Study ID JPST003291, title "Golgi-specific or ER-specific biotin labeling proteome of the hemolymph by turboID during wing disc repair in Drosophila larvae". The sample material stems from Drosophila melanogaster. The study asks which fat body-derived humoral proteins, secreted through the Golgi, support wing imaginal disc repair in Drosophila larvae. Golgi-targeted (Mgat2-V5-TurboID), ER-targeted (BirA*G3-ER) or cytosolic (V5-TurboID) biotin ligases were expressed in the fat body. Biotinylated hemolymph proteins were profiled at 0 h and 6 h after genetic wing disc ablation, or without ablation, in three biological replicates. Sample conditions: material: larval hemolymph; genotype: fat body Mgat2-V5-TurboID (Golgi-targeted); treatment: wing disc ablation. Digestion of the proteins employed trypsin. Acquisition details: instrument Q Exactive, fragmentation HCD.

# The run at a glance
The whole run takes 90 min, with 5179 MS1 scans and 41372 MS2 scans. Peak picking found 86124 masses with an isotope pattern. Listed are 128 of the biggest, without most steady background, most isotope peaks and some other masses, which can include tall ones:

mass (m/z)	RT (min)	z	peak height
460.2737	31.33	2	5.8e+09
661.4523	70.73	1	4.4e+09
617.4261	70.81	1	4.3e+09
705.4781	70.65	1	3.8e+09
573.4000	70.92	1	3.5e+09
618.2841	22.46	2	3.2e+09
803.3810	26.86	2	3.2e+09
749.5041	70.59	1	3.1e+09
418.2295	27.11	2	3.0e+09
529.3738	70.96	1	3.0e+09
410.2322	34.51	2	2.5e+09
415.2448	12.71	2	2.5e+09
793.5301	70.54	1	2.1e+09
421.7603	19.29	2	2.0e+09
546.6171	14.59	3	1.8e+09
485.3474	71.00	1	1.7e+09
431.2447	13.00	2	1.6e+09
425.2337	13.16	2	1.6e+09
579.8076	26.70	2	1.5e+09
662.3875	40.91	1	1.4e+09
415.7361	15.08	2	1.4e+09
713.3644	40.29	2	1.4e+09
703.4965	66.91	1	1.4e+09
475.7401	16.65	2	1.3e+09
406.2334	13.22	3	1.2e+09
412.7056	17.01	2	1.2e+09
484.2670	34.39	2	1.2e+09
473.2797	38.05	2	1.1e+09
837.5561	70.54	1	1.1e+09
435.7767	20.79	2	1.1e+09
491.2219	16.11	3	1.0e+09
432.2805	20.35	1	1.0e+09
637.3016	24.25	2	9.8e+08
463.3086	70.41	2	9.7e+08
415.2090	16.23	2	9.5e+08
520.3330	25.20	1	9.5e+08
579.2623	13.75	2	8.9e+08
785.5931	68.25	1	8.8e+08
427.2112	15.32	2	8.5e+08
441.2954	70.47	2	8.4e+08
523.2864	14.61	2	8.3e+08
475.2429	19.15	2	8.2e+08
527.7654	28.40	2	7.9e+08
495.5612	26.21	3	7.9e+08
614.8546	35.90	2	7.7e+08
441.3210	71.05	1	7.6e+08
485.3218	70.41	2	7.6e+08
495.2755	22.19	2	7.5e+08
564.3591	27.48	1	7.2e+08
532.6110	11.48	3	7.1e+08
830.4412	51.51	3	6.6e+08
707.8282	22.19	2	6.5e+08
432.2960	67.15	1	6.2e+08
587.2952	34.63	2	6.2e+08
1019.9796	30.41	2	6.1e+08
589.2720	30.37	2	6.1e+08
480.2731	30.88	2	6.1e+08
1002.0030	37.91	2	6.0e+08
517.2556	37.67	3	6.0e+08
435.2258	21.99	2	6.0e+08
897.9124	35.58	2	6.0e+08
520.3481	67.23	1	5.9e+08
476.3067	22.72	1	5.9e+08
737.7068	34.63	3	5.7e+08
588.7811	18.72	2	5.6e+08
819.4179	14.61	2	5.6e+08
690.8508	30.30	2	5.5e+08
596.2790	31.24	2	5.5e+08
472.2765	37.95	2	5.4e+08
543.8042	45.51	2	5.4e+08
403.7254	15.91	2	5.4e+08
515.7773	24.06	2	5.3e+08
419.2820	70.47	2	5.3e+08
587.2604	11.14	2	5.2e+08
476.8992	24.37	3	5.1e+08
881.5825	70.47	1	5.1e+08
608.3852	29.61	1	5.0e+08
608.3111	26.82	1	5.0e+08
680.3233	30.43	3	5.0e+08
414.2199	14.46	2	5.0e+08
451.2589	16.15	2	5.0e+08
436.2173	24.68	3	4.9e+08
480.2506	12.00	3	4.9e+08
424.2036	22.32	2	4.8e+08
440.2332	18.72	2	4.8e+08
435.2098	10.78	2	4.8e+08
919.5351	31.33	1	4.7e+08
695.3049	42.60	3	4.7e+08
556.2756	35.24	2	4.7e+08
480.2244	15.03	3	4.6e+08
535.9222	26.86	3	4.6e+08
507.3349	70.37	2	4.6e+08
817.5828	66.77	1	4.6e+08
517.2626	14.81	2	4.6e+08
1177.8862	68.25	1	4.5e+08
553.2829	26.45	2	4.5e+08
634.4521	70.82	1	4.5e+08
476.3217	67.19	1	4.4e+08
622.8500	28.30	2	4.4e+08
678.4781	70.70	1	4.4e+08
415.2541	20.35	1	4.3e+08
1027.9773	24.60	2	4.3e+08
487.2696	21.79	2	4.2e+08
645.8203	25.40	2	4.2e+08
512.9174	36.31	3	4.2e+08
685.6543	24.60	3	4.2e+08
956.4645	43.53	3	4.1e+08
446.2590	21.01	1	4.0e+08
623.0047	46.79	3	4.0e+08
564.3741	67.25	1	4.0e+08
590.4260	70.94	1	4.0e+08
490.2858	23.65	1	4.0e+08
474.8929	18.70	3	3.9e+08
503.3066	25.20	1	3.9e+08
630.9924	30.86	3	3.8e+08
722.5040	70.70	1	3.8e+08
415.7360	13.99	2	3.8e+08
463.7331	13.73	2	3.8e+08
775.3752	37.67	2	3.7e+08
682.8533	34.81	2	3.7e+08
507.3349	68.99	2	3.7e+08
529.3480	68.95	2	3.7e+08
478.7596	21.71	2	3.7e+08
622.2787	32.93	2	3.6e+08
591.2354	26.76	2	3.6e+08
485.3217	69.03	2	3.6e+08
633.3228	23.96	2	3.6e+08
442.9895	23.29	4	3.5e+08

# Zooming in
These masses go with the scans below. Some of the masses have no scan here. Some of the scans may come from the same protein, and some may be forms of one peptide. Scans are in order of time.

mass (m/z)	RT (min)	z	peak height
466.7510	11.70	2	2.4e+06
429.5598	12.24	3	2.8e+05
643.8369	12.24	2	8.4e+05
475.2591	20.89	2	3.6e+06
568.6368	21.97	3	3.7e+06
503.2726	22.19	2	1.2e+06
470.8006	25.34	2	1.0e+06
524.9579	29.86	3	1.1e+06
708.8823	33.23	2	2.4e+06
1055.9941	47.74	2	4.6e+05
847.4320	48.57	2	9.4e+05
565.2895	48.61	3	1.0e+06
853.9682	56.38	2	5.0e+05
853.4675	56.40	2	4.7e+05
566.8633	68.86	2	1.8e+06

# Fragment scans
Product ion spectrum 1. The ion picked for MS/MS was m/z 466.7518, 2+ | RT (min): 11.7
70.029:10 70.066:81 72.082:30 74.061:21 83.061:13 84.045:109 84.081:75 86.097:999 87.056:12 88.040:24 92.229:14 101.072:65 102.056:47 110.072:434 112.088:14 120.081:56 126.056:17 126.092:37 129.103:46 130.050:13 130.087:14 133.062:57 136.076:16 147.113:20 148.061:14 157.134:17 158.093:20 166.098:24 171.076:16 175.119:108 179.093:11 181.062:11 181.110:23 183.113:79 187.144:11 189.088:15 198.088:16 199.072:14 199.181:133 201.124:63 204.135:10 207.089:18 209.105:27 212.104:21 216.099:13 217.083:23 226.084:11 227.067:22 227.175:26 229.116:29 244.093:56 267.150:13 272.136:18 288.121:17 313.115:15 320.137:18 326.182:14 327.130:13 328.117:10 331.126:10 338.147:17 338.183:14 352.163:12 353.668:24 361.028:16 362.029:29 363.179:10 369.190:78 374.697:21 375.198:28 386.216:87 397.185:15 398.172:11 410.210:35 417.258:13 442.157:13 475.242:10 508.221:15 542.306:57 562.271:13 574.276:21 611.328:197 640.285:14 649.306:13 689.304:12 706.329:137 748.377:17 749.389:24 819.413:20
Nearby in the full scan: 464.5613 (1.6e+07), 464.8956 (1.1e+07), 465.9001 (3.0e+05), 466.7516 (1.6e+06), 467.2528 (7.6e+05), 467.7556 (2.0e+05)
Top hit: LLGSSHYR, 0.99
What each peak is:
- imm L/I, 86.097
- imm H, 110.072
- y6, 706.329
- a2, 199.181
- y1, 175.119
- y7++, 410.210
- b2, 227.175
- y6++, 353.668
- y7, 819.413
- y1-NH3, 158.093
- imm Y, 136.076
- y2, 338.183
- imm R-NH3, 112.088
- y5, 649.306
- y4, 562.271
- y6-NH3, 689.304
- y3, 475.242

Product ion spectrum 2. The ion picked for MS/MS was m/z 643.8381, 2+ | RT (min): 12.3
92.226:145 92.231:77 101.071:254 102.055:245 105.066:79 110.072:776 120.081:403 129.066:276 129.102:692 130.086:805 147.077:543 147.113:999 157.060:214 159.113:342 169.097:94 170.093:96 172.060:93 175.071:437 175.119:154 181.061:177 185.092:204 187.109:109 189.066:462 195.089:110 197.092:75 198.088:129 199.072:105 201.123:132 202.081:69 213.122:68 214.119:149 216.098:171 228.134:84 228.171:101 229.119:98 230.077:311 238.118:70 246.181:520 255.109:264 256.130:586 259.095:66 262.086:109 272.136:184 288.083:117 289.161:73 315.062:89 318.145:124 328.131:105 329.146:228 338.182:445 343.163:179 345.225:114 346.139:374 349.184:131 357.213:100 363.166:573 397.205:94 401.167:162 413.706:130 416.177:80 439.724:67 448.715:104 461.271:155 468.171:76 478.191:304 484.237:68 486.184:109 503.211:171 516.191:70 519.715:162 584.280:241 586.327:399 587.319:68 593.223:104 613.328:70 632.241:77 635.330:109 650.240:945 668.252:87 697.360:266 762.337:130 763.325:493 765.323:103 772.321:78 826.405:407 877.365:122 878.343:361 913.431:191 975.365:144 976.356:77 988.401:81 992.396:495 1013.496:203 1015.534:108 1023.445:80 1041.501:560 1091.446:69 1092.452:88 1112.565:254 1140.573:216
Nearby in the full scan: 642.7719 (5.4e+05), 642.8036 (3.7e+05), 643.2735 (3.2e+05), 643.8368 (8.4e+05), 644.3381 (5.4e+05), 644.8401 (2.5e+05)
Top hit: DRPNTIESQVK, 0.99
What each peak is:
- y1, 147.113
- y1-NH3, 130.086
- y1-H2O, 129.102
- b9, 1041.501
- y2, 246.181
- b7, 826.405
- y10++, 586.327
- b6, 697.360
- b2-NH3, 255.109
- a10, 1112.565
- imm Q, 101.071
- imm E, 102.055
- b5, 584.280
- b10, 1140.573
- a9, 1013.496
- b8, 913.431
- b2, 272.136
- y4, 461.271
- b6++, 349.184
- b7++, 413.706
- prec-NH3++, 635.330
- y9, 1015.534
- b8-NH3++, 448.715
- y2-H2O, 228.171
- y3-NH3, 357.213

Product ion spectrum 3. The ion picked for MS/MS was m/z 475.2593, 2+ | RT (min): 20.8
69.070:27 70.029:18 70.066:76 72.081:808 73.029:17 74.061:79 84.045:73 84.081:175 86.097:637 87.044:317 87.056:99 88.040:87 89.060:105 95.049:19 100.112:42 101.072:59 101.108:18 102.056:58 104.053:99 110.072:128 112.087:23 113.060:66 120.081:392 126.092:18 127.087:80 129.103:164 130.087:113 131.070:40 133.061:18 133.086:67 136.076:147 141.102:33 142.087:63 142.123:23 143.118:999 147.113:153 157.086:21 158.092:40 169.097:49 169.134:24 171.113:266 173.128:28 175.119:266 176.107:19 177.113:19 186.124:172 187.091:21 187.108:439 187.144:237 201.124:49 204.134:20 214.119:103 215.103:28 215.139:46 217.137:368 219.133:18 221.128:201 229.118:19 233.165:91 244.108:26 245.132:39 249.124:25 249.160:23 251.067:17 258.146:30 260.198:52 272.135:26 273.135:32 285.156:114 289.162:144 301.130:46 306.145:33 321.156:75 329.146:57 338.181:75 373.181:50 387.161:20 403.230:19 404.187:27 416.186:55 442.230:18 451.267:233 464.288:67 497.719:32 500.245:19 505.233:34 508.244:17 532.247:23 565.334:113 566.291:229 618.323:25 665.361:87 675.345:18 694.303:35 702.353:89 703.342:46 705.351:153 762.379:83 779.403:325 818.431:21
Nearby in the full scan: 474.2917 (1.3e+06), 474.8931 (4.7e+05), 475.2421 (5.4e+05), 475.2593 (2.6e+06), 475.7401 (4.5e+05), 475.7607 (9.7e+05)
Top hit: AVNVDIYR, 0.99
What each peak is:
- a2, 143.118
- imm V, 72.081
- imm L/I, 86.097
- int. VD-CO, 187.108
- y6, 779.403
- b2, 171.113
- y1, 175.119
- y3, 451.267
- y4, 566.291
- int. VN-CO, 186.124
- imm Y, 136.076
- b3, 285.156
- int. VN, 214.119
- imm N, 87.056
- imm D, 88.040
- y5, 665.361
- y6-NH3, 762.379
- y2, 338.181
- y2-NH3, 321.156
- int. NVD, 329.146
- int. DI-CO, 201.124
- y1-NH3, 158.092
- int. VD, 215.103
- imm R-NH3, 112.087
- int. DI, 229.118
- int. NVDI, 442.230
Apparently also in the isolation window: TFGLQNDR/2 at m/z 475.74, with b2 249.124, b3 306.145, y3 404.187, y4 532.247, y6 702.353

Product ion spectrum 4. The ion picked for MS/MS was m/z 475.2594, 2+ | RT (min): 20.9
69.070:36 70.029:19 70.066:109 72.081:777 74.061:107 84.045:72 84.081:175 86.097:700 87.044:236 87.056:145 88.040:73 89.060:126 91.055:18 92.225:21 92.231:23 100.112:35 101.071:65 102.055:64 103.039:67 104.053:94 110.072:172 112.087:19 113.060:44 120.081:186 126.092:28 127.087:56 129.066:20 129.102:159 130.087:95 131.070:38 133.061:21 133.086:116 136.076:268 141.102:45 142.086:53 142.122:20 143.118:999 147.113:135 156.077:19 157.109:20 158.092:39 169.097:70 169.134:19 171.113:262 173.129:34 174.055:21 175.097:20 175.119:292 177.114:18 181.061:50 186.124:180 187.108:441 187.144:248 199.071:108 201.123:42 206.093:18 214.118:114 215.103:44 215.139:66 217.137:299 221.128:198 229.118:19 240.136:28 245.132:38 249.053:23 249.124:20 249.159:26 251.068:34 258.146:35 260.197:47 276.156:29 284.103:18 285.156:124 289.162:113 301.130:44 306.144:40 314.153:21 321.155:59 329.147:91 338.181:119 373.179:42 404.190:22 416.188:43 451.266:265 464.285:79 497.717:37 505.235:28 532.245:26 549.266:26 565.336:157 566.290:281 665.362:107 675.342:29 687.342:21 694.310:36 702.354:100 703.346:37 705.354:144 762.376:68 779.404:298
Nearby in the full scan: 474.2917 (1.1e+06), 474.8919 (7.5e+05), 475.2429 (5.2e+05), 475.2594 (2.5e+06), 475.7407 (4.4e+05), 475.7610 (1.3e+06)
The same precursor as scan 3 and at about the same time. Recurring here: that scan's b2, b3, y1, y2, y3, y4, y5 and y6.
Top hit: AVNVDIYR, 0.99
What each peak is:
- a2, 143.118
- imm V, 72.081
- imm L/I, 86.097
- int. VD-CO, 187.108
- y6, 779.404
- y1, 175.119
- y4, 566.290
- imm Y, 136.076
- y3, 451.266
- b2, 171.113
- int. VN-CO, 186.124
- imm N, 87.056
- b3, 285.156
- y2, 338.181
- int. VN, 214.118
- y5, 665.362
- int. NVD, 329.147
- imm D, 88.040
- y6-NH3, 762.376
- y2-NH3, 321.155
- int. VD, 215.103
- int. DI-CO, 201.123
- y1-NH3, 158.092
- y4-NH3, 549.266
- y1-H2O, 157.109
- int. DI, 229.118
- imm R-NH3, 112.087
Apparently also in the isolation window: TFGLQNDR/2 at m/z 475.74, with b2 249.124, b3 306.144, y3 404.190, y4 532.245, y6 702.354

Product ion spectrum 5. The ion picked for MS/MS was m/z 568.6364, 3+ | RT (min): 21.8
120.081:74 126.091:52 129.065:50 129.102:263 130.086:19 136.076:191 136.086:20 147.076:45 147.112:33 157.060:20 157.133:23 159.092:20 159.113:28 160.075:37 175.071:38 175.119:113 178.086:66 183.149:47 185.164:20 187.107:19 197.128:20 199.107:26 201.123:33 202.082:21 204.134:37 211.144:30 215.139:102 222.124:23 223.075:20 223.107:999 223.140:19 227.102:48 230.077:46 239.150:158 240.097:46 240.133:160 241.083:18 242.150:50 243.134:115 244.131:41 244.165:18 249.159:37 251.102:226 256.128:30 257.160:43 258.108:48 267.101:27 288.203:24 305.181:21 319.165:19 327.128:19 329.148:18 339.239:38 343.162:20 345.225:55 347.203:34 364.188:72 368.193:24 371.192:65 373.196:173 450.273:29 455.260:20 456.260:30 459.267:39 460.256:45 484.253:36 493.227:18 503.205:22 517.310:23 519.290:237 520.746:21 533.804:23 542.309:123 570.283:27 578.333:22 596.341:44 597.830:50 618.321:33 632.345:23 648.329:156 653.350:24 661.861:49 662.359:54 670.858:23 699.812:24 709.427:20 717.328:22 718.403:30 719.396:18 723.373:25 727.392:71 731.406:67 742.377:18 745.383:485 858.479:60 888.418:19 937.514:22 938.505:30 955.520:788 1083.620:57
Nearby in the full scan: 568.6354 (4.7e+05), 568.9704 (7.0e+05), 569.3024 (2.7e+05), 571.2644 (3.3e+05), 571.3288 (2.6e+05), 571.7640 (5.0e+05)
Top hit: SYLEQKPLPEGSSLR, 0.99
What each peak is:
- a2, 223.107
- y9, 955.520
- y7, 745.383
- y5, 519.290
- b2, 251.102
- imm Y, 136.076
- y7++, 373.196
- y6, 648.329
- y10++, 542.309
- int. LE, 243.134
- y1, 175.119
- int. LE-CO, 215.139
- b3, 364.188
- y13++, 727.392
- int. LEQ, 371.192
- y8, 858.479
- y10, 1083.620
- y12-NH3++, 662.359
- y11-NH3++, 597.830
- y12-H2O++, 661.861
- int. PE, 227.102
- int. EQ, 258.108
- int. PL-CO, 183.149
- int. EQ-H2O, 240.097
- int. SS-CO, 147.076
- int. QK, 257.160
- int. KPL, 339.239
- int. SS, 175.071
- int. SL, 201.123
- y9-NH3, 938.505
- int. PL, 211.144
- y13-H2O++, 718.403
- int. PE-CO, 199.107
- y2, 288.203
- y12++, 670.858
- y10-NH3++, 533.804
- y9-H2O, 937.514
- int. SS-H2O, 157.060
- b4, 493.227

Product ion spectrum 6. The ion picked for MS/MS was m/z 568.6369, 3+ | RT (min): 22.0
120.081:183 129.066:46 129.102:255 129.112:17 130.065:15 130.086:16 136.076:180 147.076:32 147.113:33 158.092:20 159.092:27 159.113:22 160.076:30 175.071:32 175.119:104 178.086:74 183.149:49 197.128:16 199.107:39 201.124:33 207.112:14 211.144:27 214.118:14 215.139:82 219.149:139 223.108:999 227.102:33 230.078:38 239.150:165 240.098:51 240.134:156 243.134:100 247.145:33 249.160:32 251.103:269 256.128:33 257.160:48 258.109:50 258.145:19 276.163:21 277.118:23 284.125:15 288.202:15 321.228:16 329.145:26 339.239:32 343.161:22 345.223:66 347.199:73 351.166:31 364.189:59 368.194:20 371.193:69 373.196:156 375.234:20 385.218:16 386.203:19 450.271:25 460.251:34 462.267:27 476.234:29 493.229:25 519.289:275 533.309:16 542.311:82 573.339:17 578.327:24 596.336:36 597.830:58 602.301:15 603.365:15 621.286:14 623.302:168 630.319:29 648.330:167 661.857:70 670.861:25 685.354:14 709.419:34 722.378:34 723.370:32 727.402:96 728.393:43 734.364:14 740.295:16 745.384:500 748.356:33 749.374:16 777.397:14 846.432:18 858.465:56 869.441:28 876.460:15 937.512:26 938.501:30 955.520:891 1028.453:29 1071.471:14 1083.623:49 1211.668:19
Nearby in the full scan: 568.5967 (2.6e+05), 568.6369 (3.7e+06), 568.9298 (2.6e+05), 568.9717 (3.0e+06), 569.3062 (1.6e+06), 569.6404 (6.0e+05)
The same precursor as scan 5 and at about the same time. Recurring here: scan 5's y7, y7++, y8, y9, y10, y10++, y12++ and y13++.
Top hit: SYLEQKPLPEGSSLR, 0.99
What each peak is:
- a2, 223.108
- y9, 955.520
- y7, 745.384
- y5, 519.289
- b2, 251.103
- imm Y, 136.076
- y6, 648.330
- y7++, 373.196
- y1, 175.119
- int. LE, 243.134
- y13++, 727.402
- y10++, 542.311
- int. LE-CO, 215.139
- y12-H2O++, 661.857
- int. LEQ, 371.193
- b3, 364.189
- y11-NH3++, 597.830
- y8, 858.465
- int. EQ-H2O, 240.098
- int. EQ, 258.109
- int. PL-CO, 183.149
- y10, 1083.623
- int. QK, 257.160
- int. PE-CO, 199.107
- int. SL, 201.124
- int. PE, 227.102
- int. SS-CO, 147.076
- int. SS, 175.071
- int. KPL, 339.239
- y9-NH3, 938.501
- y6-H2O, 630.319
- y4, 462.267
- int. PL, 211.144
- y9-H2O, 937.512
- y12++, 670.861
- b4, 493.229
- y1-NH3, 158.092
- y3, 375.234
- int. EQK-H2O, 368.194
- int. EQK, 386.203
- y11, 1211.668
- b7, 846.432
- imm R, 129.112
- y10-H2O++, 533.309
- y2, 288.202
- int. PEG, 284.125
- b5, 621.286

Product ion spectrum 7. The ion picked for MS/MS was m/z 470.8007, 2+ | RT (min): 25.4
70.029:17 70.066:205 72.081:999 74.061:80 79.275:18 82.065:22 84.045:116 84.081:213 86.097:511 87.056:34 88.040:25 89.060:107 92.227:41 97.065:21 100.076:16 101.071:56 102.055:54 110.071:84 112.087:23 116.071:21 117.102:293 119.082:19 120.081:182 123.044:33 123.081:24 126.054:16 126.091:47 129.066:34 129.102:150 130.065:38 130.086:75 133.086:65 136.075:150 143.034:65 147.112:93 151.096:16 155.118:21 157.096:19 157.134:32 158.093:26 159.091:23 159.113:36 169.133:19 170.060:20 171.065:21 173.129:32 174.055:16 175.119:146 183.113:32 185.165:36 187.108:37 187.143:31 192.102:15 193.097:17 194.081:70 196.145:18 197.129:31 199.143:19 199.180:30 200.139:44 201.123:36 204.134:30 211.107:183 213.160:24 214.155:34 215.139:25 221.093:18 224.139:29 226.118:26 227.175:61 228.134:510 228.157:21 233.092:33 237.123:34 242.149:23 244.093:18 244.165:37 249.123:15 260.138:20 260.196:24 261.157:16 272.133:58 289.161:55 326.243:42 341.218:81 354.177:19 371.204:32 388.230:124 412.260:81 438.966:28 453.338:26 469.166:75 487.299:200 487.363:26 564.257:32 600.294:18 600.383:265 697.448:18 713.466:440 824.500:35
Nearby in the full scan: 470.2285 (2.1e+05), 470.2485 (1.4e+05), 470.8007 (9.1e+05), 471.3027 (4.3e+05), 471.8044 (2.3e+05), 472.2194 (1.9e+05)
Top hit: VQLLVVNR, 0.99
What each peak is:
- imm V, 72.081
- imm L/I, 86.097
- b2, 228.134
- y6, 713.466
- y5, 600.383
- y4, 487.299
- b2-NH3, 211.107
- y1, 175.119
- y3, 388.230
- imm Q-NH3, 84.045
- b3, 341.218
- int. LL, 227.175
- y2-NH3, 272.133
- imm Q, 101.071
- y2, 289.161
- a2, 200.139
- int. LLV, 326.243
- int. LV-CO, 185.165
- y7-NH3, 824.500
- int. QL-CO, 214.155
- imm N, 87.056
- y3-NH3, 371.204
- int. LL-CO, 199.180
- y1-NH3, 158.093
- int. LV, 213.160
- imm R-NH3, 112.087
- int. QL, 242.149
- int. VV, 199.143

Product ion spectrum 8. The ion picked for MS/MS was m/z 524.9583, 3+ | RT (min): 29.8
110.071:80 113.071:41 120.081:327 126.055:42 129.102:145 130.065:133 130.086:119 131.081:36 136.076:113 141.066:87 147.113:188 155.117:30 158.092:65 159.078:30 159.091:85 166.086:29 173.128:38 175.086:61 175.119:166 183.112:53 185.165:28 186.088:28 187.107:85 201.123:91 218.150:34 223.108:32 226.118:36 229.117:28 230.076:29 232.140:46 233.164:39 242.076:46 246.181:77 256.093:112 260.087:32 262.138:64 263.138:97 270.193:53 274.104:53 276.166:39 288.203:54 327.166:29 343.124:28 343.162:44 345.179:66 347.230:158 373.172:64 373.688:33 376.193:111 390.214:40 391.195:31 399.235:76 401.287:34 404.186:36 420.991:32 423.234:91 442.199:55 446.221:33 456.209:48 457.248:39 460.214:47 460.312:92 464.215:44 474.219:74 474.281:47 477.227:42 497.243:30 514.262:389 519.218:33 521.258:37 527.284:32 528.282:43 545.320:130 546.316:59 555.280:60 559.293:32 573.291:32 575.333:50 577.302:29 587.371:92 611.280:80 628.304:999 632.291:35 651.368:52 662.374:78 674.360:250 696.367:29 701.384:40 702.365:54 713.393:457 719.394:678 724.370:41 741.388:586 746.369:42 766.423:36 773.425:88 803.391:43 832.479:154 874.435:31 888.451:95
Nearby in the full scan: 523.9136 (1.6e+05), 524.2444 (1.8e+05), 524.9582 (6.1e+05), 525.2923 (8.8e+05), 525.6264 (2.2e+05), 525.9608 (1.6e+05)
Top hit: RLEDNLLGSDITVK, 0.99
What each peak is:
- b5, 628.304
- y7, 719.394
- b6, 741.388
- a6, 713.393
- b4, 514.262
- y1, 147.113
- y3, 347.230
- y8, 832.479
- y1-H2O, 129.102
- y1-NH3, 130.086
- y4, 460.312
- int. TV, 201.123
- b5-NH3, 611.280
- y6, 662.374
- y2, 246.181
- b3, 399.235
- int. LGSD, 373.172
- y7-NH3, 702.365
- b2, 270.193
- int. TV-H2O, 183.112
- y5, 575.333
- int. GSD-H2O, 242.076
- int. DNL, 343.162
- y7-H2O, 701.384
- int. TV-CO, 173.128
- int. GSD, 260.087
- int. DN, 230.076
- int. DI, 229.117

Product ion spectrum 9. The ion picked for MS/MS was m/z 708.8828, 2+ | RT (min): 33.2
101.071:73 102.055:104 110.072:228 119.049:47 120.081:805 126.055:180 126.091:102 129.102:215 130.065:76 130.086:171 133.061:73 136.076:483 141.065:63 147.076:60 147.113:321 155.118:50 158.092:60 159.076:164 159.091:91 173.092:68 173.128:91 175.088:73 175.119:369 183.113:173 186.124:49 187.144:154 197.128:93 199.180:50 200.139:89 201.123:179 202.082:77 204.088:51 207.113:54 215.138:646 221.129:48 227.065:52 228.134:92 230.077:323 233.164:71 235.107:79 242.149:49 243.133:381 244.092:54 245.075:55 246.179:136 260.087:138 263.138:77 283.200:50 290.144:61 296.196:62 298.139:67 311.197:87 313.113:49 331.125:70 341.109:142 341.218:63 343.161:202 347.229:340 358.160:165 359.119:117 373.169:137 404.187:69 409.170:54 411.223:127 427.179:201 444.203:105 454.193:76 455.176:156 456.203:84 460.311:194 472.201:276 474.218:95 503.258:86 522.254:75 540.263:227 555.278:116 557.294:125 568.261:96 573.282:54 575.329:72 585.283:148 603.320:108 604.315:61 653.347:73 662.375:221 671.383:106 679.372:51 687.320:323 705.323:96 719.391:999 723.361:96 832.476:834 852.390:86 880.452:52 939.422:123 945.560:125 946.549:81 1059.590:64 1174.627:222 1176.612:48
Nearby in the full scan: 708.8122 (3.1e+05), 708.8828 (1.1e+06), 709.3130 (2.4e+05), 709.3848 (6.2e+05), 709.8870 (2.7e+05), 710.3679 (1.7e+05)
Against scan 8, this peptide measures about 156.10 Da lighter. Recurring here: scan 8's y1, y2, y3, y4, y6, y7 and y8. Shifted by that mass: that scan's b3 to 243.133 (b2 here), b4 to 358.160 (b3 here), b5 to 472.201 (b4 here), b6 to 585.283 (b5 here).
Top hit: LEDNLLGSDITVK, 0.99
What each peak is:
- y7, 719.391
- y8, 832.476
- a2, 215.138
- b2, 243.133
- y3, 347.229
- y1, 147.113
- b4, 472.201
- y11, 1174.627
- y6, 662.375
- y1-H2O, 129.102
- int. DNL, 343.161
- y4, 460.311
- y1-NH3, 130.086
- b3, 358.160
- b4-NH3, 455.176
- b5, 585.283
- int. EDN-H2O, 341.109
- int. GSD, 260.087
- int. LGSD, 373.169
- y2, 246.179
- y9, 945.560
- a5, 557.294
- int. EDN, 359.119
- imm E, 102.055
- b5-NH3, 568.261
- b4-H2O, 454.193
- int. NLL, 341.218

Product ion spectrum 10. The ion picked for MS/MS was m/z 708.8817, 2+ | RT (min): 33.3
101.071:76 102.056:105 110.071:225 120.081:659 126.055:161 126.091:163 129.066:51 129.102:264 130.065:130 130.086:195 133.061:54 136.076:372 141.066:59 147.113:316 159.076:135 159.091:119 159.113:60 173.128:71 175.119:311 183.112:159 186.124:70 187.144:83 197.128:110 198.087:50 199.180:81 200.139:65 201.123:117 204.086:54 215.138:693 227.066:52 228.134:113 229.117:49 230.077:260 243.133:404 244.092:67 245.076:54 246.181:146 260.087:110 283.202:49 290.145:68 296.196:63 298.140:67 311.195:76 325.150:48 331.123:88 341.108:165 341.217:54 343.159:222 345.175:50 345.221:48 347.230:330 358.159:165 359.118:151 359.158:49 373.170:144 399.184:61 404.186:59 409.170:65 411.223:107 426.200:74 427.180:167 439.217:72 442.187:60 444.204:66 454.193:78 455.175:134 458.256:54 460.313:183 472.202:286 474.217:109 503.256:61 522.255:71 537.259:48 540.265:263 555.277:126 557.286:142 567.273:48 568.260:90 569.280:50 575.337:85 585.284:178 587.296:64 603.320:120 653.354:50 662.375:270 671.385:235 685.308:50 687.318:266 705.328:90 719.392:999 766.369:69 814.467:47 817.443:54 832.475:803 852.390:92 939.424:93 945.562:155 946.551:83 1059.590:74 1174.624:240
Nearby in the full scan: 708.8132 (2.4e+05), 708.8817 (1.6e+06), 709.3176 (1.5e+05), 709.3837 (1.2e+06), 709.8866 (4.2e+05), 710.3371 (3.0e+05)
The same precursor as scan 9 and at about the same time. The peaks in common include scan 9's y2, y3, y4, y6, y7, y8, y9 and y11.
Top hit: LEDNLLGSDITVK, 0.99
What each peak is:
- y7, 719.392
- y8, 832.475
- a2, 215.138
- b2, 243.133
- y3, 347.230
- y1, 147.113
- b4, 472.202
- y6, 662.375
- y1-H2O, 129.102
- int. DN, 230.077
- y11, 1174.624
- int. DNL, 343.159
- y1-NH3, 130.086
- y4, 460.313
- b5, 585.284
- int. EDN-H2O, 341.108
- b3, 358.159
- int. TV-H2O, 183.112
- y9, 945.562
- int. EDN, 359.118
- y2, 246.181
- int. LGSD, 373.170
- b4-NH3, 455.175
- int. TV, 201.123
- int. NL, 228.134
- int. GSD, 260.087
- imm E, 102.056
- b9-H2O, 939.424
- b5-NH3, 568.260
- y5, 575.337
- b4-H2O, 454.193
- y10, 1059.590
- int. TV-CO, 173.128
- a4, 444.204
- int. NL-CO, 200.139
- int. ED, 245.076
- int. NLL, 341.217
- int. ED-H2O, 227.066
- int. DI, 229.117
- b5-H2O, 567.273
- y8-H2O, 814.467

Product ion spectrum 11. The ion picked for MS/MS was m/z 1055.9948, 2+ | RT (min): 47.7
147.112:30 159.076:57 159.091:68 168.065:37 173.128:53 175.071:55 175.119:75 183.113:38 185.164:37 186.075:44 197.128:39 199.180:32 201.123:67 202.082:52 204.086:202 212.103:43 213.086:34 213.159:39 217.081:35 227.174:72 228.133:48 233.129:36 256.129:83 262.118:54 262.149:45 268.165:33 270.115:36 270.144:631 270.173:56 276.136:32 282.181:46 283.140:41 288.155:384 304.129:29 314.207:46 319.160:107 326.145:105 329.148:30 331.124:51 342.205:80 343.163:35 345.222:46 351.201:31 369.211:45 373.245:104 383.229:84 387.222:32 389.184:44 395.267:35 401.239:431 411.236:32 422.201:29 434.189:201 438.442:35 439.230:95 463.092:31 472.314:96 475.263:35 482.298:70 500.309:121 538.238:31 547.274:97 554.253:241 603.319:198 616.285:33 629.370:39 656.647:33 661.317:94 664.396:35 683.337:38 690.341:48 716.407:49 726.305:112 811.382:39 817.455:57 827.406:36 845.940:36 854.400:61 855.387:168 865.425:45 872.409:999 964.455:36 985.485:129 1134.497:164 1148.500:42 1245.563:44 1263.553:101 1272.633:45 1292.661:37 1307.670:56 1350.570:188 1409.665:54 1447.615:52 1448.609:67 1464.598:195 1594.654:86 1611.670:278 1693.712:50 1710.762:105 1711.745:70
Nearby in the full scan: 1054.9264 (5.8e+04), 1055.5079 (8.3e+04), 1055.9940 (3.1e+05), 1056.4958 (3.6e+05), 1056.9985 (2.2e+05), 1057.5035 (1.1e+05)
Top hit: SSLLVFNSEC[+45.9877]LPNNIDGDK, 0.90
What each peak is:
- y8, 872.409
- b3-H2O, 270.144
- b4, 401.239
- b3, 288.155
- y14, 1611.670
- int. PNNID, 554.253
- y4, 434.189
- y13, 1464.598
- y12, 1350.570
- y8-NH3, 855.387
- y10, 1134.497
- y9, 985.485
- b5, 500.309
- y3, 319.160
- int. PNN, 326.145
- y15, 1710.762
- a4, 373.245
- y11, 1263.553
- y5, 547.274
- a5, 472.314
- int. LPNN, 439.230
- y6, 661.317
- y14-NH3, 1594.654
- b4-H2O, 383.229
- int. LL, 227.174
- b5-H2O, 482.298
- int. SL, 201.123
- y8-H2O, 854.400
- b2, 175.071
- int. FN, 262.118
- int. SL-CO, 173.128
- int. NS, 202.082
- int. NSE, 331.124
- y15-NH3, 1693.712
- int. NI, 228.133
- int. SLL, 314.207
- int. PN, 212.103
- b6-H2O, 629.370
- int. LV, 213.159
- int. SL-H2O, 183.113
- int. LV-CO, 185.164
- int. SE, 217.081
- int. NID, 343.163
- int. LL-CO, 199.180
- y1, 147.112

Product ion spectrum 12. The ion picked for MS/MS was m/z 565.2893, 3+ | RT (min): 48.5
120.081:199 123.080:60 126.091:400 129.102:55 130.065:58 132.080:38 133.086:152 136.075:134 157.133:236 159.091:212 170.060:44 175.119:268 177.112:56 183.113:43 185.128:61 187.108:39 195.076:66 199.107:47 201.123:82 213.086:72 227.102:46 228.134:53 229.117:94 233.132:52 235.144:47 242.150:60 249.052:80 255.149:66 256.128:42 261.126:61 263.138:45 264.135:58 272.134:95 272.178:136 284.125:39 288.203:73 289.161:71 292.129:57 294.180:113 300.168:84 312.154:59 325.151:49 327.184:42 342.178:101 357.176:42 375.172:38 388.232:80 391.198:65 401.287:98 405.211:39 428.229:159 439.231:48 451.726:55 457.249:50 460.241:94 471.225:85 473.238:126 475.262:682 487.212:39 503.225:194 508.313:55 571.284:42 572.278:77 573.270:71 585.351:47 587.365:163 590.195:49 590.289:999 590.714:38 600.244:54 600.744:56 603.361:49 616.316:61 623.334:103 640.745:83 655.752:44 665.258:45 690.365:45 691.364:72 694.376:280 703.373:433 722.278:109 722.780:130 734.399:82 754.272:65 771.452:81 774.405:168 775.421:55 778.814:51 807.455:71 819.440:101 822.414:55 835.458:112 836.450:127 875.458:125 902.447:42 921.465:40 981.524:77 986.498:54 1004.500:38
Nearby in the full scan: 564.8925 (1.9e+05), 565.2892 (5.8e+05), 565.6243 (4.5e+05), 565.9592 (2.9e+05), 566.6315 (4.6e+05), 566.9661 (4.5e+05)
Top hit: WLQYVETALDSVNR, 0.99
What each peak is:
- y5, 590.289
- y4, 475.262
- y6, 703.373
- y1, 175.119
- imm W, 159.091
- y7, 774.405
- b3, 428.229
- a2, 272.178
- imm Y, 136.075
- y8, 875.458
- y2-NH3, 272.134
- b2, 300.168
- y3, 388.232
- y5-H2O, 572.278
- y2, 289.161
- int. QYV, 391.198
- y9-H2O, 986.498
- y4-H2O, 457.249
- b5, 690.365
- b7-H2O, 902.447
- int. LQY, 405.211
- y9, 1004.500

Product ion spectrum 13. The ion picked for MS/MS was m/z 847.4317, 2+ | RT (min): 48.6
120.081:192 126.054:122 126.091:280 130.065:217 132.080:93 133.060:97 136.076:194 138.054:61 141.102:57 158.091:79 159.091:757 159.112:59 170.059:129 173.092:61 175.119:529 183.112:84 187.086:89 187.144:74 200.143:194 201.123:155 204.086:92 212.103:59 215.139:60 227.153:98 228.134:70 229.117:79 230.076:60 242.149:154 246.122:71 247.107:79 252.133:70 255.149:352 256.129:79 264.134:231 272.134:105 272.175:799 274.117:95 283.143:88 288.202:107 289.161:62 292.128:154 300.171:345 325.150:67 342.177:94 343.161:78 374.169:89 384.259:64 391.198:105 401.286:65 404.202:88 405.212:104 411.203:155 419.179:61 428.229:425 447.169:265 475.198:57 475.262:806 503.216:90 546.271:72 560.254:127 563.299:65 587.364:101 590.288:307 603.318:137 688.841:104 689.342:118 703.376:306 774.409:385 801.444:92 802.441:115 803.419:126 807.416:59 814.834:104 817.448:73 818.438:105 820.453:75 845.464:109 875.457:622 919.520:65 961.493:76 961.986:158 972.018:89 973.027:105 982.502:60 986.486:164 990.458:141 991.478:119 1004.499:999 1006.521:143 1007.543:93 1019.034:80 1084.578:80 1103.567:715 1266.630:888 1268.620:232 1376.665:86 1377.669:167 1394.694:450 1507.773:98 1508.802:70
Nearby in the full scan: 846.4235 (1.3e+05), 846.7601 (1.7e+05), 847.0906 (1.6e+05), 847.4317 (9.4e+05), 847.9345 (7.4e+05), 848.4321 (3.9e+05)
Same neutral mass as scan 12, in a different charge state and at about the same time. The peaks in common include that scan's y1, y2, y4, y5, y6, y7, y8 and y9.
Top hit: WLQYVETALDSVNR, 0.99
What each peak is:
- y9, 1004.499
- y11, 1266.630
- y4, 475.262
- a2, 272.175
- imm W, 159.091
- y10, 1103.567
- y8, 875.457
- y1, 175.119
- y12, 1394.694
- b3, 428.229
- y7, 774.409
- b2, 300.171
- y5, 590.288
- y6, 703.376
- int. QY-CO, 264.134
- imm Y, 136.076
- y12-NH3, 1377.669
- y9-H2O, 986.486
- b3-NH3, 411.203
- int. VE-CO, 201.123
- int. LQ, 242.149
- int. QY, 292.128
- b8, 991.478
- y12-H2O++ M+1, 689.342
- y2-NH3, 272.134
- int. QYV, 391.198
- y12-H2O++, 688.841
- int. LQY, 405.212
- y13, 1507.773
- int. VE, 229.117
- y1-NH3, 158.091
- y2, 289.161
- int. TA, 173.092

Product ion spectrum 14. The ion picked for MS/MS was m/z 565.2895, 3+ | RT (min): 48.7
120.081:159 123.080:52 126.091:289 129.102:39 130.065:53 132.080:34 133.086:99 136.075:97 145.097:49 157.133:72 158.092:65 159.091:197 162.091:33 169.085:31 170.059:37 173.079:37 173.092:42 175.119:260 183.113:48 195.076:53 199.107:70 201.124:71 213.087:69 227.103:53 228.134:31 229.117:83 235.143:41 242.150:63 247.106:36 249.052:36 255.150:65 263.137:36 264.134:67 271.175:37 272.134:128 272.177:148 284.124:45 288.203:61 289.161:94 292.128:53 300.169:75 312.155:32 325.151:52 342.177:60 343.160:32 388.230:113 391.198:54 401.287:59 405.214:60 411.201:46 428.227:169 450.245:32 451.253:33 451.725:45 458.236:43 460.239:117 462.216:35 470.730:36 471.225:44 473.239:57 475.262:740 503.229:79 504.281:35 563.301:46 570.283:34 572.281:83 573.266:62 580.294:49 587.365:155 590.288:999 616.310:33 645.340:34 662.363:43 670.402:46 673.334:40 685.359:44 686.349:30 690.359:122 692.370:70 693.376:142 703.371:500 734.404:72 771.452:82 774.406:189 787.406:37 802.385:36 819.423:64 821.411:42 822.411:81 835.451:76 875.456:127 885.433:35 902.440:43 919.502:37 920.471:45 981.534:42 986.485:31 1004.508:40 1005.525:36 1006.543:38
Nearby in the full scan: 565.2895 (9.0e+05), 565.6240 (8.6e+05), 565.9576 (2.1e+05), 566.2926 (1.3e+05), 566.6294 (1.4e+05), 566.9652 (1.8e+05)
The same precursor as scan 12 and at about the same time. The peaks in common include scan 12's y2, y3, y4, y5, y6, y7, y8 and y9.
Top hit: WLQYVETALDSVNR, 0.99
What each peak is:
- y5, 590.288
- y4, 475.262
- y6, 703.371
- y1, 175.119
- imm W, 159.091
- y7, 774.406
- b3, 428.227
- a2, 272.177
- y2-NH3, 272.134
- y8, 875.456
- b5, 690.359
- y3, 388.230
- imm Y, 136.075
- y2, 289.161
- y5-H2O, 572.281
- int. VE, 229.117
- b2, 300.169
- int. VE-CO, 201.124
- int. QY-CO, 264.134
- y1-NH3, 158.092
- int. LQ, 242.150
- y5-NH3, 573.266
- int. LQY, 405.214
- int. QYV, 391.198
- int. QY, 292.128
- int. TA-CO, 145.097
- b3-NH3, 411.201
- y6-H2O, 685.359
- b7-H2O, 902.440
- a5, 662.363
- y4-NH3, 458.236
- int. TA, 173.092
- int. YV-CO, 235.143
- b5-NH3, 673.334
- y9, 1004.508
- int. YV, 263.137
- int. LQYV, 504.281
- y9-H2O, 986.485
- y6-NH3, 686.349

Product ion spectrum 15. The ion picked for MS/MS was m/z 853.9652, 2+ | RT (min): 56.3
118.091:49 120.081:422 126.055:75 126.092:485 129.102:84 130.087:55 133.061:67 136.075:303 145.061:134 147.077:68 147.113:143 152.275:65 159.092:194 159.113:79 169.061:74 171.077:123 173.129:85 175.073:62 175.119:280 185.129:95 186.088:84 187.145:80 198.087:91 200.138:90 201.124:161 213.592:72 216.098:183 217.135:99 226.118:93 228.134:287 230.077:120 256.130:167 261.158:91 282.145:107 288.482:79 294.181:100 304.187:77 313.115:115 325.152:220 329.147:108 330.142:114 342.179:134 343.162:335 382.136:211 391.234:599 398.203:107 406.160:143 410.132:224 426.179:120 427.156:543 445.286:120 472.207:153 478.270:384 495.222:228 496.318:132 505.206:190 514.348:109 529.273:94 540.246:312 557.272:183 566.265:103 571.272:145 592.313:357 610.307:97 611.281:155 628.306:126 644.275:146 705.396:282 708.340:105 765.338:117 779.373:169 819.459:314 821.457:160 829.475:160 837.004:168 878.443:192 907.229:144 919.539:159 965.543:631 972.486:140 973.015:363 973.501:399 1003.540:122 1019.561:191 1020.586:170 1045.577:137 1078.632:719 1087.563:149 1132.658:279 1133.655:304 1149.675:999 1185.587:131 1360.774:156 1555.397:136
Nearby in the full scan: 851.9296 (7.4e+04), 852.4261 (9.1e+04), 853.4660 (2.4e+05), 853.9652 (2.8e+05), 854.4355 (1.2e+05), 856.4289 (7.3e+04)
Top hit: SGANNLALLFLNSPFK with an M+1 precursor, 0.99
What each peak is:
- y10, 1149.675
- y9, 1078.632
- y8, 965.543
- y3, 391.234
- b5-NH3, 427.156
- imm F, 120.081
- y4, 478.270
- y5, 592.313
- b6-NH3, 540.246
- y10-NH3 M+1, 1133.655
- y6, 705.396
- y10-NH3, 1132.658
- b3, 216.098
- b6, 557.272
- b7-NH3, 611.281
- y1, 147.113
- b2, 145.061
- int. NNL, 342.179
- b7, 628.306
- b5-H2O, 426.179
- b4-NH3, 313.115
- b4, 330.142
- y2, 294.181
- a6, 529.273
- b3-H2O, 198.087
- y1-H2O, 129.102
- y1-NH3, 130.087

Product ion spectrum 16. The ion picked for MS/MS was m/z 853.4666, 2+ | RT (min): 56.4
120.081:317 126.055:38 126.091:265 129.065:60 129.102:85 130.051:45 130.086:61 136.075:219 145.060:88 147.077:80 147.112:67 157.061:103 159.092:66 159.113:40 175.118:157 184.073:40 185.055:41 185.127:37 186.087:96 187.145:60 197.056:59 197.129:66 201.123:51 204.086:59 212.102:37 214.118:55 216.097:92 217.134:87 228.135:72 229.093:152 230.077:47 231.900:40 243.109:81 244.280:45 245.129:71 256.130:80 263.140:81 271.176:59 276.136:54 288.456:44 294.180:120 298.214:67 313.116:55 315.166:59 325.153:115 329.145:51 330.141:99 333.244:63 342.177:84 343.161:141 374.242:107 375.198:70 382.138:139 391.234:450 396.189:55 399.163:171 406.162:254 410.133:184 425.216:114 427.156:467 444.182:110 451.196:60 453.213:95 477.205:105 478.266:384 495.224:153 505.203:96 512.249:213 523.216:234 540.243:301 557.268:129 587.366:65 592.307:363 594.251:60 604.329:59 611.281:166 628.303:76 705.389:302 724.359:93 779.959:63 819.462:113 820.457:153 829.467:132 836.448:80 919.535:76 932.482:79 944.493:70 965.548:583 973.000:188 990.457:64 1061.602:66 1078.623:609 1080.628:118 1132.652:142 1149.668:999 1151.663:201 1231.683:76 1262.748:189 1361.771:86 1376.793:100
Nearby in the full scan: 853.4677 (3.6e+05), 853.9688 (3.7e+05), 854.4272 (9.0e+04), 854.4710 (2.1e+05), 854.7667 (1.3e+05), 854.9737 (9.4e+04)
Top hit: SGANNLALLFLNSPFK, 0.99
What each peak is:
- y10, 1149.668
- y9, 1078.623
- y8, 965.548
- b5-NH3, 427.156
- y3, 391.234
- y4, 478.266
- y5, 592.307
- imm F, 120.081
- y6, 705.389
- b6-NH3, 540.243
- y11, 1262.748
- b7-NH3, 611.281
- int. NN, 229.093
- b6, 557.268
- y2, 294.180
- b5, 444.182
- int. LLF, 374.242
- y12, 1376.793
- b4, 330.141
- int. AN, 186.087
- b8-NH3, 724.359
- b3, 216.097
- b2, 145.060
- int. PF-CO, 217.134
- y1-H2O, 129.102
- int. NNL, 342.177
- int. GAN, 243.109
- b7, 628.303
- int. NL, 228.135
- int. PF, 245.129
- y1, 147.112
- int. LAL, 298.214
- y9-NH3, 1061.602
- y1-NH3, 130.086
- int. GA, 129.065
- int. LNS, 315.166
- b4-NH3, 313.116
- int. LA, 185.127

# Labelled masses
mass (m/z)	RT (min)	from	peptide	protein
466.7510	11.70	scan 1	LLGSSHYR	Irc
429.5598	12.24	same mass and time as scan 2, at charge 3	DRPNTIESQVK	SPH93
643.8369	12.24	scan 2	DRPNTIESQVK	SPH93
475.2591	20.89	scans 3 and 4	AVNVDIYR	Irc
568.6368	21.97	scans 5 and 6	SYLEQKPLPEGSSLR	Irc
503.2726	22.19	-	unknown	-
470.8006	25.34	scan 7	VQLLVVNR	SPH93
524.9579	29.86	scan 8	RLEDNLLGSDITVK	Irc
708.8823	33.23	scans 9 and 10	LEDNLLGSDITVK	Irc
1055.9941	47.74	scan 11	SSLLVFNSEC[+45.9877]LPNNIDGDK	Irc
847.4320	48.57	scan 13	WLQYVETALDSVNR	Irc
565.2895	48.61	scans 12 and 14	WLQYVETALDSVNR	Irc
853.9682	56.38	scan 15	SGANNLALLFLNSPFK with an M+1 precursor	SPH93
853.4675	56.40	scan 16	SGANNLALLFLNSPFK	SPH93
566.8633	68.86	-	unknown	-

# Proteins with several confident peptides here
- Scans 1, 3, 4, 5, 6, 8, 9, 10, 11, 12, 13 and 14: 7 peptides of GH11385p (Irc, Q9VEP8). These scans cover residues 42-55, 58-71, 102-120, 123-137, 157-164 and 409-416 of its 697 residues.
- Scans 2, 7, 15 and 16: 3 peptides of Phenoloxidase-activating factor 2 (SPH93, Q9VJD7). These scans cover residues 92-102, 331-346 and 390-397 of its 494 residues.